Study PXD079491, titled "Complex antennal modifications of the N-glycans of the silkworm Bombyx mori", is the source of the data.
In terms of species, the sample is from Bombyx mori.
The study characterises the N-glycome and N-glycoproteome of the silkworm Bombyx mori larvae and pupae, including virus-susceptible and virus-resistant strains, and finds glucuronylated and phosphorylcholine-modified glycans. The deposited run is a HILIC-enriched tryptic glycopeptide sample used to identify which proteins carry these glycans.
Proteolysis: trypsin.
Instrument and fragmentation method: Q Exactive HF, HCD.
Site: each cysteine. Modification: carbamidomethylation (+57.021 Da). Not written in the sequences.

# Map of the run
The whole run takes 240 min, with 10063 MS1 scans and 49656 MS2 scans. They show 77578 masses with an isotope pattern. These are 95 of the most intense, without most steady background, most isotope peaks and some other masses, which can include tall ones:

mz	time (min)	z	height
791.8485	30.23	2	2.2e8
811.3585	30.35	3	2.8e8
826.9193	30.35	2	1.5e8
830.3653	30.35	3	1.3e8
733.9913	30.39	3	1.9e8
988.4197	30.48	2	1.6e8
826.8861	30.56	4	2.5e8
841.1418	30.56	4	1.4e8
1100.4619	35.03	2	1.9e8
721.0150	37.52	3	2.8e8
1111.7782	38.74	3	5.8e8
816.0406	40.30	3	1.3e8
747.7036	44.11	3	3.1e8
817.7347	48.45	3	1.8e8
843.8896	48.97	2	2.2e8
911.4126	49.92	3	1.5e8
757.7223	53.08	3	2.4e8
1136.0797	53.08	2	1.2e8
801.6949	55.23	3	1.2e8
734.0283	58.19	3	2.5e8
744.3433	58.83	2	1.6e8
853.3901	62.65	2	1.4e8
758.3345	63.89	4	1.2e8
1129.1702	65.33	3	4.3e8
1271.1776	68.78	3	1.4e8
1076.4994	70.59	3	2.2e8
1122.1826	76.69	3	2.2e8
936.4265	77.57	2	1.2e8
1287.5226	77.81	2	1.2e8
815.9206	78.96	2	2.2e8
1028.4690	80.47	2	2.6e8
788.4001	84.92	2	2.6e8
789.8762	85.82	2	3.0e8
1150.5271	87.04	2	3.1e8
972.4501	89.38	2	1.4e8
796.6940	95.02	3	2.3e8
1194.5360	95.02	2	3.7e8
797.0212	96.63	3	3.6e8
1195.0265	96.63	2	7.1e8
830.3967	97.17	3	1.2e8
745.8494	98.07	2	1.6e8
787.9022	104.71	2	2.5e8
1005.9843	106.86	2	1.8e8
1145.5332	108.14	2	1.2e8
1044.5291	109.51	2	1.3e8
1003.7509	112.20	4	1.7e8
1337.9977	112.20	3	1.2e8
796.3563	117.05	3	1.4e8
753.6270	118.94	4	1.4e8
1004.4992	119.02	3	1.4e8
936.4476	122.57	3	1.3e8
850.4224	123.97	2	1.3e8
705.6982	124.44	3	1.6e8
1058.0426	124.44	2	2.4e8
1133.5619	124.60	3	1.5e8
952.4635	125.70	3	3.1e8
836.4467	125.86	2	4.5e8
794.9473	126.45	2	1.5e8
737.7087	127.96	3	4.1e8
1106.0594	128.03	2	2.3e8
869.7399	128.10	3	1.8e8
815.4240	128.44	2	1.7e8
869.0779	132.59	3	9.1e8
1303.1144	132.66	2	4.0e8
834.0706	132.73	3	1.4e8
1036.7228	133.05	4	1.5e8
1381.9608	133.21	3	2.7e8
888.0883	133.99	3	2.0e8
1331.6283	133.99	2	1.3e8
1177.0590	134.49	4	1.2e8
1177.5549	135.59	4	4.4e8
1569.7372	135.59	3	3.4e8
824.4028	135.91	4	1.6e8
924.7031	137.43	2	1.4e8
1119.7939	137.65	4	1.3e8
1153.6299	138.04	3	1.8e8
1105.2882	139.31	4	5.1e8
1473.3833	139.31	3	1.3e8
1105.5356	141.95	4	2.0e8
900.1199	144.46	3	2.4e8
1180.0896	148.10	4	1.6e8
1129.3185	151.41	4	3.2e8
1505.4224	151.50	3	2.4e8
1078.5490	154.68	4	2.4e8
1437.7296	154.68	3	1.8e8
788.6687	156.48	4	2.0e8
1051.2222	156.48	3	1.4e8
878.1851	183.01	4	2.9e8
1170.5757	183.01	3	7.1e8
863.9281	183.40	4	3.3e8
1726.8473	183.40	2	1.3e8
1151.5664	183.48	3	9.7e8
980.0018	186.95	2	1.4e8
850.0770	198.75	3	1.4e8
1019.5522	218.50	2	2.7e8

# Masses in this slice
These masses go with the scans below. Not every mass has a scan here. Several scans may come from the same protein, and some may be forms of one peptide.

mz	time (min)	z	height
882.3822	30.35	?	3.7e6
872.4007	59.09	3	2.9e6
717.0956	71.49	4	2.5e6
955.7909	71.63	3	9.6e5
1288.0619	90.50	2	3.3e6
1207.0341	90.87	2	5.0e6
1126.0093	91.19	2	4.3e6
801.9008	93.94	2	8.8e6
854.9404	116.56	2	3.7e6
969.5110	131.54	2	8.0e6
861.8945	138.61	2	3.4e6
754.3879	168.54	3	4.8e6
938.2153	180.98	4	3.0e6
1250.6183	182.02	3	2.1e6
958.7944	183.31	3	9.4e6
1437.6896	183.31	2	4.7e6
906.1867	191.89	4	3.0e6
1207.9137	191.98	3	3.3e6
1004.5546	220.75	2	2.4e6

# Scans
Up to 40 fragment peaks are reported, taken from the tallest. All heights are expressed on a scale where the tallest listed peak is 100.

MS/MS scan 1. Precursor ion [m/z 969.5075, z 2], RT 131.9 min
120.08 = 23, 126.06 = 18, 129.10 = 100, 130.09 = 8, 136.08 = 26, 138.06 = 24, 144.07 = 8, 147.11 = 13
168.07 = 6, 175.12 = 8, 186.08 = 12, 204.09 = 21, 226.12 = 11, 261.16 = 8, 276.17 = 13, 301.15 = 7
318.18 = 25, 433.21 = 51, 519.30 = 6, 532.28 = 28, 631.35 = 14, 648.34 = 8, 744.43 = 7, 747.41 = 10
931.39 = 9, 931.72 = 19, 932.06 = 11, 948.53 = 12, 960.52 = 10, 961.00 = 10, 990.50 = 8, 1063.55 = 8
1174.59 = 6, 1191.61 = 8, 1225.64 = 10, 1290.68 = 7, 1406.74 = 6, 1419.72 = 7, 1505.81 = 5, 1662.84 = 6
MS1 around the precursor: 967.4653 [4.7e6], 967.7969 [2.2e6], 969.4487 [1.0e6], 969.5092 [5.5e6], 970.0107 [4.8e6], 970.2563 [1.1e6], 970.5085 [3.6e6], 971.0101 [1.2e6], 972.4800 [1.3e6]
Annotated peaks: none made
Proposed sequence: no reliable match

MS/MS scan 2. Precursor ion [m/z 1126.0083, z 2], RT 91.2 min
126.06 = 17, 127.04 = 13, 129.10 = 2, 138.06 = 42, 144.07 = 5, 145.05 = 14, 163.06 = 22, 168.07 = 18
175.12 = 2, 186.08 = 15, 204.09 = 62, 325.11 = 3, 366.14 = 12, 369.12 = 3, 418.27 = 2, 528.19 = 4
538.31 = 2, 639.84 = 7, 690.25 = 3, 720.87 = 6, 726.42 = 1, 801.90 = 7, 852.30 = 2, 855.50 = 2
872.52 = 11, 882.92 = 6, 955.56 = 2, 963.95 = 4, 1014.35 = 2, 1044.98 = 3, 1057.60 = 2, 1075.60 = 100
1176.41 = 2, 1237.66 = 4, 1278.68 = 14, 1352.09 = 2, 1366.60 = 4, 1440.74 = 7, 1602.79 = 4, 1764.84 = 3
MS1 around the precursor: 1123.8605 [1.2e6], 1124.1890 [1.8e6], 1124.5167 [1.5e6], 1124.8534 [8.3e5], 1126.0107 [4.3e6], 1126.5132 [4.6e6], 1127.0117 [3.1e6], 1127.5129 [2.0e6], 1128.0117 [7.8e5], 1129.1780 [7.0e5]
Annotated peaks:
y1-18: 129.10
oxonium HexNAc fragment: 138.06
oxonium HexNAc fragment: 144.07
oxonium HexNAc-2H2O: 168.07
oxonium HexNAc-H2O: 186.08
oxonium HexNAc: 204.09
oxonium HexHexNAc: 366.14
y4: 418.27
oxonium Hex2HexNAc: 528.19
b5-18: 538.31
Y2^2+: 639.84
Y3^2+: 720.87
b7: 726.42
Y4^2+: 801.90
Y0: 872.52
Y5^2+: 882.92
Y1: 1075.60
Y2: 1278.68
Y3: 1440.74
Y4: 1602.79
Y5: 1764.84
Proposed sequence: NLN[Glycan:HexNAc2Hex6]ITGLK (confidence 90%)
From: Hemolymph juvenile hormone binding protein (hJHBP, Q9U555)

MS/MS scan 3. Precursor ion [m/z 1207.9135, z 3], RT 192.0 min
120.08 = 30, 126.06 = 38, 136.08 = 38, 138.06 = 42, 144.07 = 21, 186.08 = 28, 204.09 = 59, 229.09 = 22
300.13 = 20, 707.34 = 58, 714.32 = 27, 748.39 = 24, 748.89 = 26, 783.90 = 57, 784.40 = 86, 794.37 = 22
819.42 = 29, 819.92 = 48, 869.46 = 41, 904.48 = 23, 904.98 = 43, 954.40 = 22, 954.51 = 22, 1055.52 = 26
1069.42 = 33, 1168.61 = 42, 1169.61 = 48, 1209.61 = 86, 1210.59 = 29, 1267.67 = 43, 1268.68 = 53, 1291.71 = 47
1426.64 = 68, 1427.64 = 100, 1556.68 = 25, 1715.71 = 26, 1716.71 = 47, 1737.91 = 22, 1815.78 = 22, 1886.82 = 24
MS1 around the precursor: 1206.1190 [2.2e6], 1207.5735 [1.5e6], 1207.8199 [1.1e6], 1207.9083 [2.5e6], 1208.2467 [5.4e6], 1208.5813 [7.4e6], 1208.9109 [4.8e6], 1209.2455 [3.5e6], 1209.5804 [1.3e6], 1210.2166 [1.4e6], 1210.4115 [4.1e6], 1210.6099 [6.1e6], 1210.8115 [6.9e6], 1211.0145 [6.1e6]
Annotated peaks:
imm(F): 120.08
int(NNA): 300.13
y6: 707.34
b14^2+: 748.39
b14^2+ M+1: 748.89
b15^2+: 783.90
b15^2+ M+1: 784.40
y7: 794.37
b16^2+: 819.42
b16^2+ M+1: 819.92
b8: 869.46
b18^2+: 904.48
b18^2+ M+1: 904.98
y8: 954.40
b10: 1055.52
y9: 1069.42
b11: 1168.61
b11 M+1: 1169.61
b12: 1267.67
b12 M+1: 1268.68
y12: 1426.64
y12 M+1: 1427.64
y14: 1715.71
y14 M+1: 1716.71
Proposed sequence: VVESLGHFDALVNNAAVAVCEPFLDCSPSNFDK (confidence 90%)
From: Ketoreductase domain-containing protein (A0A8R1WJE0)

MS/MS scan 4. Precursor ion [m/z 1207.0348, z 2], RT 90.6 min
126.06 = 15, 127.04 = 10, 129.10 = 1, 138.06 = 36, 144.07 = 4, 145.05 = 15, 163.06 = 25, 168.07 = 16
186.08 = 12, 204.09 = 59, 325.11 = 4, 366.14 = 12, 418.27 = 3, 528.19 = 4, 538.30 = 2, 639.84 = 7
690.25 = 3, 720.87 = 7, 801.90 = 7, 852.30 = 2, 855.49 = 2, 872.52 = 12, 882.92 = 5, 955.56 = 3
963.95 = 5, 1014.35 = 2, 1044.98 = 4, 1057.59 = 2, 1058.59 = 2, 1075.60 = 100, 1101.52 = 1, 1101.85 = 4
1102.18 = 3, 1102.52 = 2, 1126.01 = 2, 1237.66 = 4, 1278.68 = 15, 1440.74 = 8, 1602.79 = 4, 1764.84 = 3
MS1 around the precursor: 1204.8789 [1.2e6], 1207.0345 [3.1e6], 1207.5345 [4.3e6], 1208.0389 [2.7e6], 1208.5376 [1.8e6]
Annotated peaks: none made
Proposed sequence: no reliable match

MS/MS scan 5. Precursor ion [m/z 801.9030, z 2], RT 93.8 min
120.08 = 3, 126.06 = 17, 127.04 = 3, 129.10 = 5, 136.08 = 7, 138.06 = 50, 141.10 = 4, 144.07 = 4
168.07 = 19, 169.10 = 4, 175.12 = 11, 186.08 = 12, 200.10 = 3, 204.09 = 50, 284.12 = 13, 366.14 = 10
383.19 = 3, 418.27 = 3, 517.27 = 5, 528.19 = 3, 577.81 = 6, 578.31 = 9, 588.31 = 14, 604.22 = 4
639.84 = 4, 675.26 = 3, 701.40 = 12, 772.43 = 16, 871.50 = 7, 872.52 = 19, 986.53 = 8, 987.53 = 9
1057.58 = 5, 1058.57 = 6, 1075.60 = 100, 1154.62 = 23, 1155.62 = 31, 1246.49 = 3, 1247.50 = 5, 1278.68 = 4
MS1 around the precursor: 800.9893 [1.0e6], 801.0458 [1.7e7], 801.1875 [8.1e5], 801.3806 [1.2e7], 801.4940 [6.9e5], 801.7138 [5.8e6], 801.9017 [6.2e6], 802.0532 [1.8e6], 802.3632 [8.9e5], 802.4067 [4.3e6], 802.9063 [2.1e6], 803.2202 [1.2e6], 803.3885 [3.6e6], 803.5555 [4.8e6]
Annotated peaks: none made
Proposed sequence: none found

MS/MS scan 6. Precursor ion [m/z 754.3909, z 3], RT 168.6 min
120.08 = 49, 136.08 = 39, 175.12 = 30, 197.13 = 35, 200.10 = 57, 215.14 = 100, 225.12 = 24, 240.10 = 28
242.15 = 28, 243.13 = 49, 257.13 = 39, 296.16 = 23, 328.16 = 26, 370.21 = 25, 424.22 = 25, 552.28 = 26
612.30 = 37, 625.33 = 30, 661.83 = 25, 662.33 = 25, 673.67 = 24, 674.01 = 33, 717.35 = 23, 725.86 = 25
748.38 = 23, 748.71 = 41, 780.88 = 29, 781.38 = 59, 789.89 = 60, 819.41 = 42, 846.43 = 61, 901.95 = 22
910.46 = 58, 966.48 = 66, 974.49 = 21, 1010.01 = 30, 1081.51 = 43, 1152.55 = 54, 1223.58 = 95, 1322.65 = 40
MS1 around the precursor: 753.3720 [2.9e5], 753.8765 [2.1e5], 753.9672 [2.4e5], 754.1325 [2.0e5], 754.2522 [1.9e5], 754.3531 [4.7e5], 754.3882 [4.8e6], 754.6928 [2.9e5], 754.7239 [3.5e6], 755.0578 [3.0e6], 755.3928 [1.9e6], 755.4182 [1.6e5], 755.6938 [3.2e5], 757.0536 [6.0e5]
Annotated peaks:
imm(F): 120.08
imm(Y): 136.08
y1: 175.12
int(AQ): 200.10
a2: 215.14
b2-18: 225.12
int(QI): 242.15
b2: 243.13
int(QQ): 257.13
b3-18: 296.16
int(AQQ): 328.16
int(QQI): 370.21
b4-18: 424.22
b5-18: 552.28
y11^2+: 612.30
y5: 625.33
y12^2+: 661.83
y12^2+ M+1: 662.33
y18^3+: 673.67
y18^3+ M+1: 674.01
y13-17^2+: 717.35
y13^2+: 725.86
prec-18^3+: 748.38
prec-17^3+: 748.71
y14-18^2+: 780.88
y14-17^2+: 781.38
y14^2+: 789.89
y7: 819.41
y15^2+: 846.43
y16-17^2+: 901.95
y16^2+: 910.46
y8: 966.48
y17^2+: 974.49
y18^2+: 1010.01
y9: 1081.51
y10: 1152.55
y11: 1223.58
y12: 1322.65
Proposed sequence: ELAQQIQQVAADFGHTSYVR (confidence 99%)
From: RNA helicase (732932, Q1HQ29)

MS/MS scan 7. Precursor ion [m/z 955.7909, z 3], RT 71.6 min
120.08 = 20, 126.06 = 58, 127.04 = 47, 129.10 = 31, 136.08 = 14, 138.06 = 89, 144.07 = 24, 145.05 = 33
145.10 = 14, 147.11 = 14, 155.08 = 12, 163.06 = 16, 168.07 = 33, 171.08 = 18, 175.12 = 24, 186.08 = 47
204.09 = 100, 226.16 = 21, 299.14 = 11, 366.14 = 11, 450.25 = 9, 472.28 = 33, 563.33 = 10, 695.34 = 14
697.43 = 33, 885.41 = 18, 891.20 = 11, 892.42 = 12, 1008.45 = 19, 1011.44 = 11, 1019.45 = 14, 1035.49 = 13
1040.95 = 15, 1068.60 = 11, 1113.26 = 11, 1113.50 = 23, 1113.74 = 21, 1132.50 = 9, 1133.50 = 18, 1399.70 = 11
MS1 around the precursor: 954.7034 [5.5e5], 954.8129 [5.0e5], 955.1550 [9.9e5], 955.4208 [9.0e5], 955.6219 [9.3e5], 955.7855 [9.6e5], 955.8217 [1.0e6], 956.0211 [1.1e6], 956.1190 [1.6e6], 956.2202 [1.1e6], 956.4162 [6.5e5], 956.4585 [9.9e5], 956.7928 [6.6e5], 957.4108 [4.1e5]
Annotated peaks:
y1-18: 129.10
y1: 147.11
b5: 450.25
y4: 472.28
b6: 563.33
y6: 697.43
b19-18^2+: 1011.44
b10: 1035.49
y9: 1068.60
b21^2+: 1133.50
y12: 1399.70
Proposed sequence: LAGAHINENDTNDTSDEIEEPKPVEK (confidence 90%)
From: Vacuolar protein sorting-associated protein 26 (101736916, A0A8R2AG03)

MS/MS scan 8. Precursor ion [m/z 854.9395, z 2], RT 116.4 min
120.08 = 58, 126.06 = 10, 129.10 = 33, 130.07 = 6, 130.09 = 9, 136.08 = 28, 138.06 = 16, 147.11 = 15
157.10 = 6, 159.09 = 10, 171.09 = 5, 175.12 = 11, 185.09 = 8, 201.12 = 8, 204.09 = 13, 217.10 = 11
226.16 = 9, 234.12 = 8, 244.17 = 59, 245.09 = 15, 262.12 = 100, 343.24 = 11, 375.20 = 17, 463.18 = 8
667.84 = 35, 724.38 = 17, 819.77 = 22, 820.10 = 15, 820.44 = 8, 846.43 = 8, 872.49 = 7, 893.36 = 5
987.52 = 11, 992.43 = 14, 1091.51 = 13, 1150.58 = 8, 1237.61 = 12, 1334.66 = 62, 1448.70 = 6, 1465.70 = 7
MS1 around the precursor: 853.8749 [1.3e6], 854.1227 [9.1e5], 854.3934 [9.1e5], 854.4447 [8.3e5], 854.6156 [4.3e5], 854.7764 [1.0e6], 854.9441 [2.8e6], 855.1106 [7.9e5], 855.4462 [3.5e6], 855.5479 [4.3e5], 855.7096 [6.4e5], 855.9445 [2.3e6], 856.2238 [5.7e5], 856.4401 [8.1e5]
Annotated peaks:
imm(F): 120.08
y1-18: 129.10
y1-17: 130.09
imm(Y): 136.08
y1: 147.11
int(PS-28): 157.10
int(PS): 185.09
y2-18: 226.16
a2: 234.12
y2: 244.17
b2-17: 245.09
b2: 262.12
y3: 343.24
b3: 375.20
int(PSYD): 463.18
y12^2+: 667.84
y13^2+: 724.38
y8: 872.49
y9: 987.52
y10: 1150.58
y11: 1237.61
y12: 1334.66
b13: 1465.70
Proposed sequence: FNIPSYDTQSNVVPK (confidence 99%)
From: Arylphorin (733005, Q1HPP4)

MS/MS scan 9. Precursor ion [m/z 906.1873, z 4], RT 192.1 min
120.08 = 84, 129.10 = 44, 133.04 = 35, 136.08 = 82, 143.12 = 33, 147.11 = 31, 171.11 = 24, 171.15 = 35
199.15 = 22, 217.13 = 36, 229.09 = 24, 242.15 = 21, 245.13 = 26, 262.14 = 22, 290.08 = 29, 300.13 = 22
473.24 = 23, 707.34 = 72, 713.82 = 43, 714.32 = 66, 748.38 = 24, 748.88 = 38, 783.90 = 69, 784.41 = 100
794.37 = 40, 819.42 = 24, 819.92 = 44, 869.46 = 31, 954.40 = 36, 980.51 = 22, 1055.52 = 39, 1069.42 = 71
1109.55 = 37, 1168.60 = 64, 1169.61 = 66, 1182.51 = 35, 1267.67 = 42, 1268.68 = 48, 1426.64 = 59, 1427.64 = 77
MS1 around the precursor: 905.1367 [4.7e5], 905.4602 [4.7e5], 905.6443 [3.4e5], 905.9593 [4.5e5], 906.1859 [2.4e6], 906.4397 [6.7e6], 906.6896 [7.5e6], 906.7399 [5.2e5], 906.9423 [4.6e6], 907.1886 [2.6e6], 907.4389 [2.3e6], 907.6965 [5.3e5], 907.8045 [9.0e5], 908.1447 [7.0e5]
Same neutral mass as scan 3, in a different charge state and at about the same time. The peaks in common include scan 3's b14^2+, b15^2+, b16^2+, y6, y7, y8, y9 and y12.
Annotated peaks:
imm(F): 120.08
y1-18: 129.10
imm(C(cam)): 133.04
int(LG-28): 143.12
y1: 147.11
int(LG): 171.11
a2: 171.15
b2: 199.15
int(PF-28): 217.13
int(NN): 229.09
int(AAV): 242.15
int(PF): 245.13
y2: 262.14
int(CE): 290.08
int(NNA): 300.13
int(PFLD): 473.24
y6: 707.34
y12^2+: 713.82
y12^2+ M+1: 714.32
b14^2+: 748.38
b14^2+ M+1: 748.88
b15^2+: 783.90
b15^2+ M+1: 784.41
y7: 794.37
b16^2+: 819.42
b16^2+ M+1: 819.92
b8: 869.46
y8: 954.40
b10: 1055.52
y9: 1069.42
b11: 1168.60
b11 M+1: 1169.61
y10: 1182.51
b12: 1267.67
b12 M+1: 1268.68
y12: 1426.64
y12 M+1: 1427.64
Proposed sequence: VVESLGHFDALVNNAAVAVCEPFLDCSPSNFDK (confidence 99%)
From: Ketoreductase domain-containing protein (A0A8R1WJE0)

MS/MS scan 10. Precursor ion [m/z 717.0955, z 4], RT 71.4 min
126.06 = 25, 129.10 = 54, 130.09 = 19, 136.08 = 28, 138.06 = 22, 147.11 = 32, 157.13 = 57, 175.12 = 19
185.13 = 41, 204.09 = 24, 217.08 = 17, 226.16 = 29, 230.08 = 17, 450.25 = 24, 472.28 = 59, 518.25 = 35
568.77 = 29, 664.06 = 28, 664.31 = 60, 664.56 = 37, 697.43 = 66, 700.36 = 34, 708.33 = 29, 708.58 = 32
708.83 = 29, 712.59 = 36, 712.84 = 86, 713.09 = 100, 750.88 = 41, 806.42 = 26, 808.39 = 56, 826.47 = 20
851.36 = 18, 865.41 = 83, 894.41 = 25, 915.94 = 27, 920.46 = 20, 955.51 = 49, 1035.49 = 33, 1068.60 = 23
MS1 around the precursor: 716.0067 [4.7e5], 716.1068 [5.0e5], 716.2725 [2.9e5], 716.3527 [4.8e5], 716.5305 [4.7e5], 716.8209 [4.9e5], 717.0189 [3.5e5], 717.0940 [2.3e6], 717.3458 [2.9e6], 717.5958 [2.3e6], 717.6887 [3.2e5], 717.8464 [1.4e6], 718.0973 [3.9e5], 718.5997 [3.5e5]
Same neutral mass as scan 7, at another charge and at about the same time. Recurring here: scan 7's b5, b10, y1, y4, y6 and y9.
Annotated peaks:
y1-18: 129.10
y1-17: 130.09
y1: 147.11
a2: 157.13
b2: 185.13
int(DT): 217.08
int(PK): 226.16
int(ND): 230.08
b5: 450.25
y4: 472.28
b10^2+: 518.25
b11^2+: 568.77
y6: 697.43
y12^2+: 700.36
prec-18^4+: 712.59
prec-17^4+: 712.84
prec-17^4+ M+1: 713.09
y13^2+: 750.88
b8: 806.42
y14^2+: 808.39
y7: 826.47
y15^2+: 865.41
y24^3+: 894.41
y16^2+: 915.94
b9: 920.46
y8: 955.51
b10: 1035.49
y9: 1068.60
Proposed sequence: LAGAHINENDTNDTSDEIEEPKPVEK (confidence 99%)
From: Vacuolar protein sorting-associated protein 26 (101736916, A0A8R2AG03)

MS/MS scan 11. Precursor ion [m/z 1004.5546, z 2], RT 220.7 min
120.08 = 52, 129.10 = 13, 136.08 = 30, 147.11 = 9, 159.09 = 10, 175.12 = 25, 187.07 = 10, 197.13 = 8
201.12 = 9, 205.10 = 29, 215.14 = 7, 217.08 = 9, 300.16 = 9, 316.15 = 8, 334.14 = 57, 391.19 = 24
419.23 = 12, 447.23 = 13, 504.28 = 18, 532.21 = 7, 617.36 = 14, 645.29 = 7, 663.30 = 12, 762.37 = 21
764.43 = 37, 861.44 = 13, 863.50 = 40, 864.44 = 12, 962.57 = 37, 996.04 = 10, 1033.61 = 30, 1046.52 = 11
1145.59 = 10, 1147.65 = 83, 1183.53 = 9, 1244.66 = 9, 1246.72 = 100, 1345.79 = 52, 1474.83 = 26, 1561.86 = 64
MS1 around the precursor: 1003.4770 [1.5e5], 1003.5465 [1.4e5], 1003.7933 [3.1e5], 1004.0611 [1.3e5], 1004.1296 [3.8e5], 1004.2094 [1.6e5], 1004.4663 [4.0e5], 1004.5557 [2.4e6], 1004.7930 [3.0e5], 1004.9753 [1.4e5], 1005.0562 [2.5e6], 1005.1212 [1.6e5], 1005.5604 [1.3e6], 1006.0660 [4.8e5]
Annotated peaks:
imm(F): 120.08
y1: 175.12
int(GE): 187.07
int(IS): 201.12
b2: 205.10
int(SE): 217.08
int(GEI): 300.16
int(SEV): 316.15
b3: 334.14
y3: 391.19
a4: 419.23
b4: 447.23
y4: 504.28
y5: 617.36
b6-18: 645.29
b6: 663.30
b7: 762.37
y6: 764.43
b8: 861.44
y7: 863.50
y8: 962.57
y9: 1033.61
b10: 1046.52
b11: 1145.59
y10: 1147.65
b12: 1244.66
y11: 1246.72
y12: 1345.79
y13: 1474.83
y14: 1561.86
Proposed sequence: FGEISEVVNAVVFLLSER (confidence 99%)
From: Ketoreductase domain-containing protein (A0A8R1WJE0)

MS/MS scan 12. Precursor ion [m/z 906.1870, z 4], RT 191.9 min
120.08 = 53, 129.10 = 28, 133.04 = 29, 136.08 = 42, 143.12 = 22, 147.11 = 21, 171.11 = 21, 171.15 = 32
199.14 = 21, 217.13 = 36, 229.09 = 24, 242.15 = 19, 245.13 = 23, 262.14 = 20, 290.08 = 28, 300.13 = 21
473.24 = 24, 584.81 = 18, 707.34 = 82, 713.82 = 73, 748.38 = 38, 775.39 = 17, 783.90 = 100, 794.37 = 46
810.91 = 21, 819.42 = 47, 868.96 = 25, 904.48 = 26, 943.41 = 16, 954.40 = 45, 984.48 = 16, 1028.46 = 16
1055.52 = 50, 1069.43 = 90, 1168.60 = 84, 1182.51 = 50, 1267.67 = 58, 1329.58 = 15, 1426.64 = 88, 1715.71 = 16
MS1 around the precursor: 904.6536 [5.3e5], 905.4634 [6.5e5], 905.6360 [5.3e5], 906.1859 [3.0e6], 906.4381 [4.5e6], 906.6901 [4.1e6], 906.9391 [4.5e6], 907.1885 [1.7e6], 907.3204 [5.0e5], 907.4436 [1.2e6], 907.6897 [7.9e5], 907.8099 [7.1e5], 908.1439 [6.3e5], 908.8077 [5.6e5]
Same neutral mass as scan 3, at another charge and at about the same time. The peaks in common include that scan's b16^2+, b18^2+, y6, y7, y8, y9, y12 and y14.
Annotated peaks:
imm(F): 120.08
y1-18: 129.10
imm(C(cam)): 133.04
int(LG-28): 143.12
y1: 147.11
int(LG): 171.11
a2: 171.15
b2: 199.14
int(PF-28): 217.13
int(NN): 229.09
int(AAV): 242.15
int(PF): 245.13
y2: 262.14
int(CE): 290.08
int(NNA): 300.13
int(PFLD): 473.24
b11^2+: 584.81
y6: 707.34
y12^2+: 713.82
b14^2+: 748.38
b15-17^2+: 775.39
b15^2+: 783.90
y7: 794.37
b16-17^2+: 810.91
b16^2+: 819.42
b17^2+: 868.96
b18^2+: 904.48
y16^2+: 943.41
y8: 954.40
b9: 984.48
y18^2+: 1028.46
b10: 1055.52
y9: 1069.43
b11: 1168.60
y10: 1182.51
b12: 1267.67
y11: 1329.58
y12: 1426.64
y14: 1715.71
Proposed sequence: VVESLGHFDALVNNAAVAVCEPFLDCSPSNFDK (confidence 99%)
From: Ketoreductase domain-containing protein (A0A8R1WJE0)

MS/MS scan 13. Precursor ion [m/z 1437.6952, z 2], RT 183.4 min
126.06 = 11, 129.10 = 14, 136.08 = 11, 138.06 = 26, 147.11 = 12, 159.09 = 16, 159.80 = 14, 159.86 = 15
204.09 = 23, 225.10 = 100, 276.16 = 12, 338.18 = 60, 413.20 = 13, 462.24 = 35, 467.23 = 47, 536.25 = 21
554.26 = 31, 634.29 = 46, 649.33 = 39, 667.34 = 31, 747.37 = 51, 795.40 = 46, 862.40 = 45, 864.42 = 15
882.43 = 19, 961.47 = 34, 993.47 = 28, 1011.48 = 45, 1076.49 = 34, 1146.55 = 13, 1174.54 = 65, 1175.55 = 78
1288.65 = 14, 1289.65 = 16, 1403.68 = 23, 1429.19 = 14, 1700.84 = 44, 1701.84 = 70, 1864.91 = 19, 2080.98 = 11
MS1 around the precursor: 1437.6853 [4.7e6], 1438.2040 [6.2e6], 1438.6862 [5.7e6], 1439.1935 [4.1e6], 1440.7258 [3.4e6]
Annotated peaks:
y1-18: 129.10
imm(Y): 136.08
y1: 147.11
imm(W): 159.09
b2: 225.10
y2: 276.16
b3: 338.18
int(PSID): 413.20
y3: 462.24
b4: 467.23
b5-18: 536.25
b5: 554.26
y5: 634.29
b6-18: 649.33
b6: 667.34
y6: 747.37
b7: 795.40
y7: 862.40
b8-18: 864.42
b8: 882.43
y8: 961.47
b9-18: 993.47
b9: 1011.48
y9: 1076.49
a10: 1146.55
b10: 1174.54
b10 M+1: 1175.55
y11: 1288.65
y11 M+1: 1289.65
y12: 1403.68
prec-17^2+: 1429.19
y15: 1700.84
y15 M+1: 1701.84
Proposed sequence: SHLESLQSEYPSIDIVDVDIGDWEK (confidence 99%)
From: Ketoreductase domain-containing protein (A0A8R1WJE0)

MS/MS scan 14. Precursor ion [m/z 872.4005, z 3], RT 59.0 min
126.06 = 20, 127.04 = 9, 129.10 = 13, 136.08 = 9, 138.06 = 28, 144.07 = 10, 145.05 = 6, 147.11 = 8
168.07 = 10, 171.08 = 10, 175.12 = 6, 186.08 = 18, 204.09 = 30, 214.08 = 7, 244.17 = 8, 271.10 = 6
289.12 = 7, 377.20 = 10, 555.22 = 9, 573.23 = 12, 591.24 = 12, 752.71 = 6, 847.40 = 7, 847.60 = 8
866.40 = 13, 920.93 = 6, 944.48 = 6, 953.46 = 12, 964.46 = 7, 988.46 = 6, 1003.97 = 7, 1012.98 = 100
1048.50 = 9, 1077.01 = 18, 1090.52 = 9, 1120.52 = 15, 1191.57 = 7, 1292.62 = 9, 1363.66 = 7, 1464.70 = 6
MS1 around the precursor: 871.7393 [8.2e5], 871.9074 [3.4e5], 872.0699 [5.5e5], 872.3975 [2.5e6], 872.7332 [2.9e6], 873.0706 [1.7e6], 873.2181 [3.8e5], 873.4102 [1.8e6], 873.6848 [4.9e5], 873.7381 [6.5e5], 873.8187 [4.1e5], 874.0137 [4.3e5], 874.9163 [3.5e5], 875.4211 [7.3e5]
Annotated peaks:
y1-18: 129.10
imm(Y): 136.08
y1: 147.11
b3-18: 214.08
b4-18: 271.10
b4: 289.12
y3: 377.20
b8-18: 573.23
b8: 591.24
prec-18^3+: 866.40
y18^2+: 920.93
y9: 953.46
y19^2+: 964.46
y20-18^2+: 1003.97
y20^2+: 1012.98
y21^2+: 1048.50
y22^2+: 1077.01
y10: 1090.52
y23^2+: 1120.52
y11: 1191.57
y12: 1292.62
y13: 1363.66
y14: 1464.70
Proposed sequence: SSGGSSGAPSTSSTTATTHGAEGYVTEK (confidence 99%)
From: Genetic suppressor element-like domain-containing protein (A0A8R2LY09)

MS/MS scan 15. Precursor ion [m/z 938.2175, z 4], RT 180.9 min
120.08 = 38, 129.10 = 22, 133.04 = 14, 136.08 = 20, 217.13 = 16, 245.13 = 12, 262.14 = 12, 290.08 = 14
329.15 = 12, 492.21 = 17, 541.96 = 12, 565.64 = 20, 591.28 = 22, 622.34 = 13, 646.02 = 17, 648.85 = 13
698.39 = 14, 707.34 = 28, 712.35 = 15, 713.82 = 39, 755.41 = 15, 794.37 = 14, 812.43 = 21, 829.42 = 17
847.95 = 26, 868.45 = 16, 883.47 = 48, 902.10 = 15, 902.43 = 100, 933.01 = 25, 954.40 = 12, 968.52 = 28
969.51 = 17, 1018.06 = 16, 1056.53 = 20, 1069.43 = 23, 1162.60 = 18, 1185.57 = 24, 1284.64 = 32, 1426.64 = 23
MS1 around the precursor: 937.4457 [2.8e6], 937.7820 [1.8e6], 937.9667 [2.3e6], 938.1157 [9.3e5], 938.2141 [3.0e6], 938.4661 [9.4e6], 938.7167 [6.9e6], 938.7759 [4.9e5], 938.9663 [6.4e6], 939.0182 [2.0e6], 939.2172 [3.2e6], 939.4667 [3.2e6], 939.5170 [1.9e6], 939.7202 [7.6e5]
Compared with scan 9, the neutral mass is about 128.12 Da heavier. Shared peaks include scan 9's y2, y6, y7, y8, y9, y12 and y12^2+. Moved by the same mass, divided by the ion's charge: that scan's b14^2+ to 812.43 (b15^2+ here), b15^2+ to 847.95 (b16^2+ here), b16^2+ to 883.47 (b17^2+ here).
Annotated peaks:
imm(F): 120.08
y1-18: 129.10
imm(C(cam)): 133.04
int(PF-28): 217.13
int(PF): 245.13
y2: 262.14
int(CE): 290.08
b15^3+: 541.96
b16^3+: 565.64
b18^3+: 622.34
b19^3+: 646.02
b12^2+: 648.85
b13^2+: 698.39
y6: 707.34
y12^2+: 713.82
b14^2+: 755.41
y7: 794.37
b15^2+: 812.43
b16^2+: 847.95
b17^2+: 883.47
b18^2+: 933.01
y8: 954.40
b19^2+: 968.52
b20^2+: 1018.06
y9: 1069.43
b22^2+: 1162.60
y12: 1426.64
Proposed sequence: KVVESLGHFDALVNNAAVAVCEPFLDCSPSNFDK (confidence 90%)
From: Ketoreductase domain-containing protein (A0A8R1WJE0)

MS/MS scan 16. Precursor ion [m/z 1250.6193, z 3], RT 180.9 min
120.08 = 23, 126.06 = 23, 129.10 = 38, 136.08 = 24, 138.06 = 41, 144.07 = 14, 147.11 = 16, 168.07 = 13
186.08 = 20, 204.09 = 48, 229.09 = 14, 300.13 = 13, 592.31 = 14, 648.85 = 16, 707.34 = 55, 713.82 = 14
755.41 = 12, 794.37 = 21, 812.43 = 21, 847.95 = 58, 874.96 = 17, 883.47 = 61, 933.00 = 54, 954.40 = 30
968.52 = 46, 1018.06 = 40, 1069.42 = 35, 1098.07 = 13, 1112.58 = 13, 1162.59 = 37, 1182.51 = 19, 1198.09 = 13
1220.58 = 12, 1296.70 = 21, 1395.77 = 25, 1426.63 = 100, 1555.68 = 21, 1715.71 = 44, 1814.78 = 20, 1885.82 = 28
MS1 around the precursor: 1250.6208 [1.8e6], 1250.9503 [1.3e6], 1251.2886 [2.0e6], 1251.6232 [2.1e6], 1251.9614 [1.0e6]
Same neutral mass as scan 15, at another charge and at about the same time. Recurring here: that scan's b20^2+, b22^2+, y6, y7, y8, y9, y12 and y12^2+.
Annotated peaks:
imm(F): 120.08
y1-18: 129.10
y1: 147.11
int(NN): 229.09
int(NNA): 300.13
b11^2+: 592.31
b12^2+: 648.85
y6: 707.34
y12^2+: 713.82
b14^2+: 755.41
y7: 794.37
b15^2+: 812.43
b16^2+: 847.95
b17-17^2+: 874.96
b17^2+: 883.47
b18^2+: 933.00
y8: 954.40
b19^2+: 968.52
b20^2+: 1018.06
y9: 1069.42
b21^2+: 1098.07
b10: 1112.58
b22^2+: 1162.59
y10: 1182.51
b12: 1296.70
b13: 1395.77
y12: 1426.63
y13: 1555.68
y14: 1715.71
y15: 1814.78
y16: 1885.82
Proposed sequence: KVVESLGHFDALVNNAAVAVCEPFLDCSPSNFDK (confidence 99%)
From: Ketoreductase domain-containing protein (A0A8R1WJE0)

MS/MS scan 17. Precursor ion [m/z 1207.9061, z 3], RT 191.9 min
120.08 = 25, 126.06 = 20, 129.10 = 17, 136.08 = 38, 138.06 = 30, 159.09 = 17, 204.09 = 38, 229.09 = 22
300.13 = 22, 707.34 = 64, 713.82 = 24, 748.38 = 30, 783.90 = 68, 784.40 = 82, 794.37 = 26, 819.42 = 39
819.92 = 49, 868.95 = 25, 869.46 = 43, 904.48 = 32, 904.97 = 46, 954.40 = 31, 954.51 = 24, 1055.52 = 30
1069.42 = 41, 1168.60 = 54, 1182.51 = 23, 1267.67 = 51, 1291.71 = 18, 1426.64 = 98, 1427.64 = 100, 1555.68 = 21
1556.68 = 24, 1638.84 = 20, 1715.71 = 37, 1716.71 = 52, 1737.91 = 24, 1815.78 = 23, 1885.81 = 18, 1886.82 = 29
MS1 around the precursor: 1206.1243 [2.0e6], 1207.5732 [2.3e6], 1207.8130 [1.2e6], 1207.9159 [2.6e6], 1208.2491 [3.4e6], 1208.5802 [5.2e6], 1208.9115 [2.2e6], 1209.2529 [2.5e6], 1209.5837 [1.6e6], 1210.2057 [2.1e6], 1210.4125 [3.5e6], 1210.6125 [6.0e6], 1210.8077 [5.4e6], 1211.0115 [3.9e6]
Same precursor as scan 3 and at about the same time. The peaks in common include scan 3's b16^2+, b18^2+, y6, y7, y8, y9, y12 and y14.
Annotated peaks:
imm(F): 120.08
y1-18: 129.10
int(NN): 229.09
int(NNA): 300.13
y6: 707.34
y12^2+: 713.82
b14^2+: 748.38
b15^2+: 783.90
b15^2+ M+1: 784.40
y7: 794.37
b16^2+: 819.42
b16^2+ M+1: 819.92
b17^2+: 868.95
b8: 869.46
b18^2+: 904.48
b18^2+ M+1: 904.97
y8: 954.40
b10: 1055.52
y9: 1069.42
b11: 1168.60
y10: 1182.51
b12: 1267.67
y12: 1426.64
y12 M+1: 1427.64
y13: 1555.68
y13 M+1: 1556.68
y14: 1715.71
y14 M+1: 1716.71
y16: 1885.81
y16 M+1: 1886.82
Proposed sequence: VVESLGHFDALVNNAAVAVCEPFLDCSPSNFDK (confidence 99%)
From: Ketoreductase domain-containing protein (A0A8R1WJE0)

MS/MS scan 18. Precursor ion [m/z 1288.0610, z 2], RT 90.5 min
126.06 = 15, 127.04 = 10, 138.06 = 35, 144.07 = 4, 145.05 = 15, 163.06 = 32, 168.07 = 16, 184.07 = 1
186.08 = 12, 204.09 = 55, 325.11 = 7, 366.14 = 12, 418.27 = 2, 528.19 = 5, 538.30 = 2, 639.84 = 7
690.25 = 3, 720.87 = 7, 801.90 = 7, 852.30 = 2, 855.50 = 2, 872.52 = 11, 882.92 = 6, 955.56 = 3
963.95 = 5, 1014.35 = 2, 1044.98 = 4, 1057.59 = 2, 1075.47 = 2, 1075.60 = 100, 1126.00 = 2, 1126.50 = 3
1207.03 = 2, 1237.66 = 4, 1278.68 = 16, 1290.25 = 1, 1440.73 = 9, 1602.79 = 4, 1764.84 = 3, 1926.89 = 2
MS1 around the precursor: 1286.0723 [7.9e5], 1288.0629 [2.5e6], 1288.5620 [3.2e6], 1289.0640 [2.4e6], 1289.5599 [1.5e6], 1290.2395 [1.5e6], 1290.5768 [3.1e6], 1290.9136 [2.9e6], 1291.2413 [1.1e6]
Annotated peaks: none made
Proposed sequence: no confident match

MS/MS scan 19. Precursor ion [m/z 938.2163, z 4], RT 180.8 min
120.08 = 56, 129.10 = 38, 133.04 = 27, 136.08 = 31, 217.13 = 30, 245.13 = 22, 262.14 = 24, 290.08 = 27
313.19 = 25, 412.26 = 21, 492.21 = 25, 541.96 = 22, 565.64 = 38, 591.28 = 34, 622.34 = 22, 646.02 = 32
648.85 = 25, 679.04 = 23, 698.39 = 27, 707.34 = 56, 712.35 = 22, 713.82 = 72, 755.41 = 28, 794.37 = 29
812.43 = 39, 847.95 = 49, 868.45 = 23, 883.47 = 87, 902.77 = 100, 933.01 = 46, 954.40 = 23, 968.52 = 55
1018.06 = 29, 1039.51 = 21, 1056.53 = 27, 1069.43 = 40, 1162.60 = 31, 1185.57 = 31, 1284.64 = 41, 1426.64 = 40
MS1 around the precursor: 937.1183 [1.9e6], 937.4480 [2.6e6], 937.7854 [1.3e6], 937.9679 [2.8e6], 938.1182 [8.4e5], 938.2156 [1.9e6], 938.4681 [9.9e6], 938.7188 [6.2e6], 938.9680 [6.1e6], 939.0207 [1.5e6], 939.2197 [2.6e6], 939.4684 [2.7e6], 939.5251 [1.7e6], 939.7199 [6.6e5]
Same neutral mass as scan 16, at another charge and at about the same time. Shared peaks include that scan's b20^2+, b22^2+, y6, y7, y8, y9, y12 and y12^2+.
Annotated peaks:
imm(F): 120.08
y1-18: 129.10
imm(C(cam)): 133.04
int(PF-28): 217.13
int(PF): 245.13
y2: 262.14
int(CE): 290.08
int(AAVA): 313.19
b15^3+: 541.96
b16^3+: 565.64
b18^3+: 622.34
b19^3+: 646.02
b12^2+: 648.85
b20^3+: 679.04
b13^2+: 698.39
y6: 707.34
y12^2+: 713.82
b14^2+: 755.41
y7: 794.37
b15^2+: 812.43
b16^2+: 847.95
b17^2+: 883.47
b18^2+: 933.01
y8: 954.40
b19^2+: 968.52
b20^2+: 1018.06
y9: 1069.43
b22^2+: 1162.60
y12: 1426.64
Proposed sequence: KVVESLGHFDALVNNAAVAVCEPFLDCSPSNFDK (confidence 90%)
From: Ketoreductase domain-containing protein (A0A8R1WJE0)

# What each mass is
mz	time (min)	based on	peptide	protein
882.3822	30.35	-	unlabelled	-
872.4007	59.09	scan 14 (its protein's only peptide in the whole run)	SSGGSSGAPSTSSTTATTHGAEGYVTEK	Genetic suppressor element-like domain-containing protein (A0A8R2LY09) (rests on one peptide)
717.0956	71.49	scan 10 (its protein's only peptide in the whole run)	LAGAHINENDTNDTSDEIEEPKPVEK	Vacuolar protein sorting-associated protein 26 (A0A8R2AG03) (rests on one peptide)
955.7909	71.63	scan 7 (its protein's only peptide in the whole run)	LAGAHINENDTNDTSDEIEEPKPVEK	Vacuolar protein sorting-associated protein 26 (A0A8R2AG03) (rests on one peptide)
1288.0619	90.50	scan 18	unlabelled	-
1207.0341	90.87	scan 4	unlabelled	-
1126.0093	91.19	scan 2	NLN[Glycan:HexNAc2Hex6]ITGLK	hJHBP
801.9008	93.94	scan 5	unlabelled	-
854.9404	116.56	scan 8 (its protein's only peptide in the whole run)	FNIPSYDTQSNVVPK	Arylphorin (Q1HPP4) (rests on one peptide)
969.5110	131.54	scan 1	unlabelled	-
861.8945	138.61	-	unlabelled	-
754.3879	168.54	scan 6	ELAQQIQQVAADFGHTSYVR	RNA helicase (Q1HQ29)
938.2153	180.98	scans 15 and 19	KVVESLGHFDALVNNAAVAVCEPFLDCSPSNFDK	Ketoreductase domain-containing protein (A0A8R1WJE0)
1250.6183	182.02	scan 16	KVVESLGHFDALVNNAAVAVCEPFLDCSPSNFDK	Ketoreductase domain-containing protein (A0A8R1WJE0)
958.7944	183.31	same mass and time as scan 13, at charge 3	SHLESLQSEYPSIDIVDVDIGDWEK	Ketoreductase domain-containing protein (A0A8R1WJE0)
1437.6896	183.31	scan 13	SHLESLQSEYPSIDIVDVDIGDWEK	Ketoreductase domain-containing protein (A0A8R1WJE0)
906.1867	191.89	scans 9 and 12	VVESLGHFDALVNNAAVAVCEPFLDCSPSNFDK	Ketoreductase domain-containing protein (A0A8R1WJE0)
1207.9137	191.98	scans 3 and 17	VVESLGHFDALVNNAAVAVCEPFLDCSPSNFDK	Ketoreductase domain-containing protein (A0A8R1WJE0)
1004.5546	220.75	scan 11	FGEISEVVNAVVFLLSER	Ketoreductase domain-containing protein (A0A8R1WJE0)

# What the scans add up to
- Scans 3, 9, 11, 12, 13, 15, 16, 17 and 19: 4 peptides of Ketoreductase domain-containing protein (A0A8R1WJE0). These scans cover residues 42-66, 69-102 and 209-226 of its 244 residues.